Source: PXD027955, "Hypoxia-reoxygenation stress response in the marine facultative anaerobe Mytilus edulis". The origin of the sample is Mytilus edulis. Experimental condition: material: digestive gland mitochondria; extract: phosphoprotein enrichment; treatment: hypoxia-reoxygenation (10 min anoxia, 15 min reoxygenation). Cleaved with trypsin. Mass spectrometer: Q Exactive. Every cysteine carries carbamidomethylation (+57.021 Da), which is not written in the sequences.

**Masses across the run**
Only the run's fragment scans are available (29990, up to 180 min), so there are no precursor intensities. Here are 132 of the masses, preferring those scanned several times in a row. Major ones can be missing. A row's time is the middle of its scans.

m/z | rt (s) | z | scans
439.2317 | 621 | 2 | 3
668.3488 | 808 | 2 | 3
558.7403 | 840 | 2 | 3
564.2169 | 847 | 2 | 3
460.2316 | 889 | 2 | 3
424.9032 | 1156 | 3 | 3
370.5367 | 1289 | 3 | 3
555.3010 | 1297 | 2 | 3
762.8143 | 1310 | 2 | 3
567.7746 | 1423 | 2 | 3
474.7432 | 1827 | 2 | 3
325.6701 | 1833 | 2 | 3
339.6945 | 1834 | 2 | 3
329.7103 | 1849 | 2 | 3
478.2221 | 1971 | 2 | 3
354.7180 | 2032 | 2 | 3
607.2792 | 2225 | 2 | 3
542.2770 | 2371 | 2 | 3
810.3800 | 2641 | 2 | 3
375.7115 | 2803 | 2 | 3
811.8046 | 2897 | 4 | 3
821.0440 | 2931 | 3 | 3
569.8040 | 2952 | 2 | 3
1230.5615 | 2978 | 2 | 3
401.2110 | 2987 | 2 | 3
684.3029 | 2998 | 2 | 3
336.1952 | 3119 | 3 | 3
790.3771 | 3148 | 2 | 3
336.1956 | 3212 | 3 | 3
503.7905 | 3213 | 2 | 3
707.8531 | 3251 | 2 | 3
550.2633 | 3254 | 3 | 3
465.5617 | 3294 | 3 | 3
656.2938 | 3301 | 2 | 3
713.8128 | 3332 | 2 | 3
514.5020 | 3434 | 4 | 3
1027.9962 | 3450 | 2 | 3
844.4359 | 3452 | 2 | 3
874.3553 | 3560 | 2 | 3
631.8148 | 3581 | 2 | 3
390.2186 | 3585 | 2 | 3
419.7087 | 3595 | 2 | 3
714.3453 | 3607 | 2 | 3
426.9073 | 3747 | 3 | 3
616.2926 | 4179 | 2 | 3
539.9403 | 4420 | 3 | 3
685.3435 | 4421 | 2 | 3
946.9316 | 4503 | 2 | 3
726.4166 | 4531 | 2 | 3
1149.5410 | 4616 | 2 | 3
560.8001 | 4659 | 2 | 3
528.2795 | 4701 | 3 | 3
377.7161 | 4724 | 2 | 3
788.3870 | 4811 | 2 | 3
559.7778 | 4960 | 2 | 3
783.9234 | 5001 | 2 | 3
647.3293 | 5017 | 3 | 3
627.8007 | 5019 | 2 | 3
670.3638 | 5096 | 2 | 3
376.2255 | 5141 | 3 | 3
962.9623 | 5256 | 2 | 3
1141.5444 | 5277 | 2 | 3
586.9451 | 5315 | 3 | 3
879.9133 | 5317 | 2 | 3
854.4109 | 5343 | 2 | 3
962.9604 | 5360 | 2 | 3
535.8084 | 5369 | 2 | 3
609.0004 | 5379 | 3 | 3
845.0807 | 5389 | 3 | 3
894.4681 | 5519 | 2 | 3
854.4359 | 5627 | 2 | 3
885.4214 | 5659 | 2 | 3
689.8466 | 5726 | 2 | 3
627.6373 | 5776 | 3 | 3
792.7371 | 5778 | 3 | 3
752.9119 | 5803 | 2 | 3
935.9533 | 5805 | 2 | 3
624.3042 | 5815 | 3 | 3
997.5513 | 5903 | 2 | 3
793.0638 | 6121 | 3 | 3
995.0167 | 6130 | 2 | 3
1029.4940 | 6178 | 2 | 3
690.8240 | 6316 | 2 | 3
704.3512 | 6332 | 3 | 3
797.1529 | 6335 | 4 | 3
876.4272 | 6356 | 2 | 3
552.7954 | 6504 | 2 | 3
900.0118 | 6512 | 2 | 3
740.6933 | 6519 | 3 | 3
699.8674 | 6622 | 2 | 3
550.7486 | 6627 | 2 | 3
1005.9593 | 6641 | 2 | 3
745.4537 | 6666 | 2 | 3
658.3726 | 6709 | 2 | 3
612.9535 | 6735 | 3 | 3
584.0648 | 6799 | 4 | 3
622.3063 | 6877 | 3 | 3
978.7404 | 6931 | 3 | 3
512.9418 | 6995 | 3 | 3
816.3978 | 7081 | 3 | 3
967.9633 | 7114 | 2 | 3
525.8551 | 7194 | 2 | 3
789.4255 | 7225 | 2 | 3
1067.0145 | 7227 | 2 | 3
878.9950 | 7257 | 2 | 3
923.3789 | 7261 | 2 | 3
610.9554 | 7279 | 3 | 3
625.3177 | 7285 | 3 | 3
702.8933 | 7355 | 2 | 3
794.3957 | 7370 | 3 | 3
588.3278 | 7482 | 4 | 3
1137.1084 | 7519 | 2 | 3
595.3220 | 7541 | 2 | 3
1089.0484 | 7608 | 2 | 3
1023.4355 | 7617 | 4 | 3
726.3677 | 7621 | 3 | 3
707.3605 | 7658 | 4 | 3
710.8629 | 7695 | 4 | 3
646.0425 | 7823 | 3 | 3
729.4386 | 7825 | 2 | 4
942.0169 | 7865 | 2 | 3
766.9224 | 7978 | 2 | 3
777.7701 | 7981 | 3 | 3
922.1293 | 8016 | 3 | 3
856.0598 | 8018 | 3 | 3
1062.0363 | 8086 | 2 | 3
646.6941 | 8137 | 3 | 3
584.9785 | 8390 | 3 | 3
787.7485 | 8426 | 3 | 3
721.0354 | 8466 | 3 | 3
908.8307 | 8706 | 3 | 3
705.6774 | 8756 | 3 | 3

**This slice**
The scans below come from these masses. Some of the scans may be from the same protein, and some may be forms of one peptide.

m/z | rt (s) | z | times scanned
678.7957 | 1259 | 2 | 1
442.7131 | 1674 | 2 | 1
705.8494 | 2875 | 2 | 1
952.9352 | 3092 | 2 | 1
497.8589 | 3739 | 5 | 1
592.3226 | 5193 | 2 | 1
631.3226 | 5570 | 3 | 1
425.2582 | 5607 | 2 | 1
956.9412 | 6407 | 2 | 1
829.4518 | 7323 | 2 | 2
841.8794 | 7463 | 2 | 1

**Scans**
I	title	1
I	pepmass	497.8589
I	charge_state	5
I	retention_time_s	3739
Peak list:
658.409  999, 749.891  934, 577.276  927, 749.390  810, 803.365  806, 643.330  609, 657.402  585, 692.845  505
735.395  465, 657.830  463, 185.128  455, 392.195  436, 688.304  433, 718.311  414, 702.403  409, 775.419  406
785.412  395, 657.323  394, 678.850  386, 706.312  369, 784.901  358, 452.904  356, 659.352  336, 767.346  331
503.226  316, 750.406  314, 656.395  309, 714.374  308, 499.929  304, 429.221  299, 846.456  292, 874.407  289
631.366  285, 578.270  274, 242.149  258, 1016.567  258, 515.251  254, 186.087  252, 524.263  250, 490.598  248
Best candidate: LAGIVRPHDLQCHLAPEGQNMK with an M+1 precursor [high]
Annotated peaks:
185.128 → b_2
242.149 → b_3
392.195 → y_3
499.929 → b_13 3+
503.226 → y_4-NH3
577.276 → y_5
688.304 → y_6-H2O
706.312 → y_6
749.390 → b_13 2+
749.891 → b_13 2+ M+1
803.365 → y_7
874.407 → y_8

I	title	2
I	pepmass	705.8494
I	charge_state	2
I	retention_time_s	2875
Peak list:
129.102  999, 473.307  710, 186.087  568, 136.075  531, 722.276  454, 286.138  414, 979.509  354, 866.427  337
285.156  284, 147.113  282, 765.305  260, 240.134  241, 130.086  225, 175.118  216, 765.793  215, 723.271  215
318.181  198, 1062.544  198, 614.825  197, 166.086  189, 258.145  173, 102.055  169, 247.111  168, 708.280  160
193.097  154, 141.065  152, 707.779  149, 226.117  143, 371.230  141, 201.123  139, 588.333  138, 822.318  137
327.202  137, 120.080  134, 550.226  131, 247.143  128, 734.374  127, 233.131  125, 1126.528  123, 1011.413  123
Best candidate: ANVM[Oxidation]LYDDPTKK [very high]
Annotated peaks:
129.102 → y_1-H2O
130.086 → y_1-NH3
136.075 → immonium Y
147.113 → y_1
186.087 → b_2
285.156 → b_3
327.202 → int PTK
473.307 → y_4
588.333 → y_5
866.427 → y_7
979.509 → y_8
1062.544 → y_9-CH4SO

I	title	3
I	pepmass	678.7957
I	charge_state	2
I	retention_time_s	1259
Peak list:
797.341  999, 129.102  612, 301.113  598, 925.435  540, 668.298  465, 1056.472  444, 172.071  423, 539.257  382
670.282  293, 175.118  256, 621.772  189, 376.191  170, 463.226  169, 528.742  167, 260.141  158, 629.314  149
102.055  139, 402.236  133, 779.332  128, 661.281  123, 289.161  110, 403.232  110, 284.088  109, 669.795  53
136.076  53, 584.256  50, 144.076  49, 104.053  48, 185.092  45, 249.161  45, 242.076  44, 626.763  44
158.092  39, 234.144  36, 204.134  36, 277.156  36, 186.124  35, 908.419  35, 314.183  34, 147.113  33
Best candidate: NGEMKEEYSGGR [very high]
Annotated peaks:
102.055 → immonium E
104.053 → immonium M
136.076 → immonium Y
144.076 → a_2
158.092 → y_1-NH3
172.071 → b_2
175.118 → y_1
260.141 → int MK
284.088 → b_3-NH3
289.161 → y_3
301.113 → b_3
376.191 → y_4
528.742 → y_9 2+
539.257 → y_5
584.256 → y_10-H2O 2+
621.772 → y_11 2+
668.298 → y_6
669.795 → precursor-H2O 2+
670.282 → precursor-NH3 2+
779.332 → y_7-H2O
797.341 → y_7
925.435 → y_8
1056.472 → y_9

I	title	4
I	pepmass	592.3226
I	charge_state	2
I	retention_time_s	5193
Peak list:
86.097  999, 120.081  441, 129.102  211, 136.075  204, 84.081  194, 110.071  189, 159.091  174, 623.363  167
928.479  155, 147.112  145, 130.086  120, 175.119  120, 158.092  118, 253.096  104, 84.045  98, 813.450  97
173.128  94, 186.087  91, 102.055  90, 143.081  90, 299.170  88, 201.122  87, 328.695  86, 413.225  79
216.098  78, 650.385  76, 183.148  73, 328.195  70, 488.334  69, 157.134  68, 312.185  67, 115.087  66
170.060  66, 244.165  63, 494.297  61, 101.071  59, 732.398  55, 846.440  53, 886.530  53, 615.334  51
Best candidate: AAIDYGVTFVK [very high]
Annotated peaks:
84.081 → immonium K-NH3
86.097 → immonium L/I
115.087 → a_2
120.081 → immonium F
129.102 → y_1-H2O
130.086 → y_1-NH3
136.075 → immonium Y
143.081 → b_2
147.112 → y_1
173.128 → int VT-CO
201.122 → int VT
494.297 → y_4
650.385 → y_6
813.450 → y_7
928.479 → y_8

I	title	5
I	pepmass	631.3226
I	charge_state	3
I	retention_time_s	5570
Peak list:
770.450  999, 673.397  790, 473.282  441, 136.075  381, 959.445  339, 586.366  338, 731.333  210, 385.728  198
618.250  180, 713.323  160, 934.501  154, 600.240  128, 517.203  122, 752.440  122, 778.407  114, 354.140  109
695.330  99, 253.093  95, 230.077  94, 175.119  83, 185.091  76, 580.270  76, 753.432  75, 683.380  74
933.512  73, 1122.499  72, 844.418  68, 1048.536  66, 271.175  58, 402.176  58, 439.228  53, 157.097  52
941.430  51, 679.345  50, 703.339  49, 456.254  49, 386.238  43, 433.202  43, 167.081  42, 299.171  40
Best candidate: YTHDTILDYPSIGQIR [very high]
Annotated peaks:
136.075 → immonium Y
157.097 → int PS-CO
167.081 → int PS-H2O
175.119 → y_1
185.091 → int PS
253.093 → int HD
271.175 → y_2-NH3
299.171 → int IGQ
354.140 → int THD
385.728 → y_7 2+
402.176 → b_3
456.254 → y_4-NH3
473.282 → y_4
517.203 → b_4
586.366 → y_5
600.240 → b_5-H2O
618.250 → b_5
673.397 → y_6
703.339 → a_6
713.323 → b_6-H2O
731.333 → b_6
752.440 → y_7-H2O
770.450 → y_7
844.418 → b_7
933.512 → y_8
941.430 → b_8-H2O
959.445 → b_8
1048.536 → y_9
1122.499 → b_9
Further peaks fit a co-eluting peptide: DNVGVVVFGNDK, charge 2, m/z 631.82; its peaks: b_2 230.077, y_4 433.202, y_5 580.270, y_7 778.407, y_9 934.501

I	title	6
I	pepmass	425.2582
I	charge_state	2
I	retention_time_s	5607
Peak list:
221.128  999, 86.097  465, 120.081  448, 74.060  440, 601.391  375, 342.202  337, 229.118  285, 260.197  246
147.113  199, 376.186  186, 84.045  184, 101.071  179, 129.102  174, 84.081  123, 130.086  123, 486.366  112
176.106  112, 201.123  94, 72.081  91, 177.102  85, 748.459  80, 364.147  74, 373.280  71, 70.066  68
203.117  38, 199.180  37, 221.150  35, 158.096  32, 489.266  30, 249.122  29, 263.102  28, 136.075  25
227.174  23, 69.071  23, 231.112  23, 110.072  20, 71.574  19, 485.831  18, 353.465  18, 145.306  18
Best candidate: TFDLLIK [high]; else TFDIILK [very low]; else TFDIIIK [very low]
I/L variants: identical fragment masses.
Annotated peaks for the leading candidate:
74.060 → a_1
84.081 → immonium K-NH3
86.097 → immonium L/I
120.081 → immonium F
129.102 → y_1-H2O
130.086 → y_1-NH3
147.113 → y_1
199.180 → int LL-CO
201.123 → int DL-CO
221.128 → a_2
227.174 → int LL
229.118 → int DL
231.112 → b_2-H2O
249.122 → b_2
260.197 → y_2
263.102 → int FD
342.202 → int DLL
364.147 → b_3
373.280 → y_3
376.186 → int FDL
486.366 → y_4
601.391 → y_5
748.459 → y_6

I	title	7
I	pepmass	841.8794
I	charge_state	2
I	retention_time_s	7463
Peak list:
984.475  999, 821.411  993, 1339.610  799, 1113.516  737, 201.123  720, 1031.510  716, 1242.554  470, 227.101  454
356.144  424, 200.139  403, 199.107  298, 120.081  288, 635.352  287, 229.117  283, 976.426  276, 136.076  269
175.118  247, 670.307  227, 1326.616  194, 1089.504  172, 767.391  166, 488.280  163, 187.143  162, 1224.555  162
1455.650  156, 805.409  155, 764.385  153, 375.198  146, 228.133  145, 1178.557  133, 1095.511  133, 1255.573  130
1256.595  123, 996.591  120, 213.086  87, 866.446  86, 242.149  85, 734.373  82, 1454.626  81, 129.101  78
Best candidate: DLDPEEYGEFLAER [very high]
Annotated peaks:
120.081 → immonium F
136.076 → immonium Y
175.118 → y_1
199.107 → int PE-CO
201.123 → a_2
213.086 → int DP
227.101 → int PE
229.117 → b_2
356.144 → int PEE
375.198 → y_3
488.280 → y_4
635.352 → y_5
670.307 → y_11 2+
764.385 → y_6
821.411 → y_7
984.475 → y_8
1095.511 → y_9-H2O
1113.516 → y_9
1224.555 → y_10-H2O
1242.554 → y_10
1339.610 → y_11
1454.626 → y_12

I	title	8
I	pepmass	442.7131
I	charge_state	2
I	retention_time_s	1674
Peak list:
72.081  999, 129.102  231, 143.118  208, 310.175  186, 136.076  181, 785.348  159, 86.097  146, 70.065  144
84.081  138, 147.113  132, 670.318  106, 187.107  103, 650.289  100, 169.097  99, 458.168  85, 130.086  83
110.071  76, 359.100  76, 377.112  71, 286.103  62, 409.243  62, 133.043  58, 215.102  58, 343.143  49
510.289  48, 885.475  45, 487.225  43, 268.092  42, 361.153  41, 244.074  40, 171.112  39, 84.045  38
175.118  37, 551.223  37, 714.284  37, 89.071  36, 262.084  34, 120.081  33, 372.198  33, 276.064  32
Best candidate: VDCTVYK [very high]
Annotated peaks:
72.081 → immonium V
84.081 → immonium K-NH3
129.102 → y_1-H2O
130.086 → y_1-NH3
133.043 → immonium C(cam)
136.076 → immonium Y
147.113 → y_1
187.107 → a_2
215.102 → b_2
244.074 → int CT-H2O
262.084 → int CT
276.064 → int DC
310.175 → y_2
343.143 → int CTV-H2O
359.100 → int DCT-H2O
361.153 → int CTV
377.112 → int DCT
409.243 → y_3
458.168 → b_4-H2O
510.289 → y_4
670.318 → y_5
785.348 → y_6

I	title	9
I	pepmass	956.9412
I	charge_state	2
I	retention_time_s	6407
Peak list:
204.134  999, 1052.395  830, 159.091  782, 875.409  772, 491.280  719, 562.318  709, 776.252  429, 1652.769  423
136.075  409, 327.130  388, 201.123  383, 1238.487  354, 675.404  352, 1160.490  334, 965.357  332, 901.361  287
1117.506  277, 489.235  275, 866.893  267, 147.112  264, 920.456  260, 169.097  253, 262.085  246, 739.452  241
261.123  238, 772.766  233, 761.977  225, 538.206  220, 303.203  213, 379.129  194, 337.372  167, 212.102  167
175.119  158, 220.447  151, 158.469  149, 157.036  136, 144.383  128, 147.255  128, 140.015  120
Best candidate: YPGGDCSSDIWLASTVGK [very high]
Annotated peaks:
136.075 → immonium Y
147.112 → y_1
159.091 → immonium W
201.123 → int TV
204.134 → y_2
212.102 → int PGG
261.123 → b_2
303.203 → y_3
327.130 → int PGGD
491.280 → y_5
562.318 → y_6
675.404 → y_7
866.893 → y_17-NH3 2+
875.409 → y_17 2+
1052.395 → b_10
1238.487 → b_11
1652.769 → y_16

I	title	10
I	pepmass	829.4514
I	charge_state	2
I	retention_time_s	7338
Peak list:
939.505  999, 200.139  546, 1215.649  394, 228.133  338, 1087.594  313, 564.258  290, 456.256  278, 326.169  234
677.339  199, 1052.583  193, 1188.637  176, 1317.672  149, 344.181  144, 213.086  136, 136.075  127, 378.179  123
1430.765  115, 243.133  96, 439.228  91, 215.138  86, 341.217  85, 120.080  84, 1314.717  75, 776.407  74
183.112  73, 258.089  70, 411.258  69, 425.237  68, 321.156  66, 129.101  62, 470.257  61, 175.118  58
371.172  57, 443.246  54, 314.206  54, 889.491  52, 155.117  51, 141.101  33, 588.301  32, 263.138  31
Best candidate: ETLVYIPCIIPPSR [high]
Annotated peaks:
136.075 → immonium Y
175.118 → y_1
213.086 → b_2-H2O
215.138 → int TL
258.089 → int PC
263.138 → int VY
314.206 → int TLV
326.169 → b_3-H2O
344.181 → b_3
371.172 → int IPC
425.237 → b_4-H2O
439.228 → y_4-NH3
443.246 → b_4
456.256 → y_4
470.257 → y_8 2+
588.301 → b_5-H2O
939.505 → y_8
1052.583 → y_9
1215.649 → y_10
1314.717 → y_11

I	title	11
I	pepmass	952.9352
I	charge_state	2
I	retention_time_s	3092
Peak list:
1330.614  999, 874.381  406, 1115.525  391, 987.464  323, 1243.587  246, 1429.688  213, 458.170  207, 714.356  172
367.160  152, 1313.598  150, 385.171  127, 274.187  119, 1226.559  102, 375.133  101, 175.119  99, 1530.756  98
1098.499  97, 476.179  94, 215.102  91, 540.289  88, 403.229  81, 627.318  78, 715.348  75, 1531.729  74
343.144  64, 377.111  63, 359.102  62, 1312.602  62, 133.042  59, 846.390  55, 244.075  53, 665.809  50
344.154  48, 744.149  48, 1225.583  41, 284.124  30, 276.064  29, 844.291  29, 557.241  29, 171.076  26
Best candidate: VDCTVSQQLCSSHEVR [very high]
Annotated peaks:
133.042 → immonium C(cam)
175.119 → y_1
215.102 → b_2
274.187 → y_2
276.064 → int DC
344.154 → int SQQ
359.102 → int DCT-H2O
375.133 → b_3
377.111 → int DCT
403.229 → y_3
458.170 → b_4-H2O
476.179 → b_4
540.289 → y_4
557.241 → b_5-H2O
627.318 → y_5
665.809 → y_11 2+
714.356 → y_6
715.348 → y_12 2+
874.381 → y_7
987.464 → y_8
1098.499 → y_9-NH3
1115.525 → y_9
1225.583 → y_10-H2O
1226.559 → y_10-NH3
1243.587 → y_10
1312.602 → y_11-H2O
1313.598 → y_11-NH3
1330.614 → y_11
1429.688 → y_12

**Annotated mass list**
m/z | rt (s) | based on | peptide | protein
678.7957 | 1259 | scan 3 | NGEMKEEYSGGR | TXNDC5 (A0A8S3VG93)
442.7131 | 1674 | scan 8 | VDCTVYK | TXNDC5 (A0A8S3VG93)
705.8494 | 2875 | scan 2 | ANVM[Oxidation]LYDDPTKK | ENAH (A0A8S3R2S3)
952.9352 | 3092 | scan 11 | VDCTVSQQLCSSHEVR | TXNDC5 (A0A8S3VG93)
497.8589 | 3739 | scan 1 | LAGIVRPHDLQCHLAPEGQNMK with an M+1 precursor | Integrin beta (A0A8S3UF43)
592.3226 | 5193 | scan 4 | AAIDYGVTFVK | TXNDC5 (A0A8S3VG93)
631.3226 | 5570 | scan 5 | YTHDTILDYPSIGQIR | Integrin beta (A0A8S3UF43)
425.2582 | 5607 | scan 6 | TFDLLIK | Large ribosomal subunit protein uL11m (A0A8S3QS15)
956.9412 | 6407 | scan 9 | YPGGDCSSDIWLASTVGK | SELENBP1 (A0A8S3R0G6)
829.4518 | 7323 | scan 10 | ETLVYIPCIIPPSR | SELENBP1 (A0A8S3R0G6)
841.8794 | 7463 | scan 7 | DLDPEEYGEFLAER | Large ribosomal subunit protein uL11m (A0A8S3QS15)

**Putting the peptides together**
- Scans 1 and 5: 2 peptides of Integrin beta (MEDL_52080, A0A8S3UF43). These scans cover residues 18-55 of its 543 residues.
- Scans 3, 4, 8 and 11: 4 peptides of TXNDC5 (MEDL_68026, A0A8S3VG93). These scans cover residues 98-113, 184-194, 253-264 and 378-384 of its 436 residues.
- Scans 6 and 7: 2 peptides of Large ribosomal subunit protein uL11m (MEDL_11000, A0A8S3QS15). These scans cover residues 433-439 and 512-525 of its 547 residues.
- Scans 9 and 10: 2 peptides of SELENBP1 (MEDL_16819, A0A8S3R0G6). These scans cover residues 29-42 and 466-483 of its 486 residues.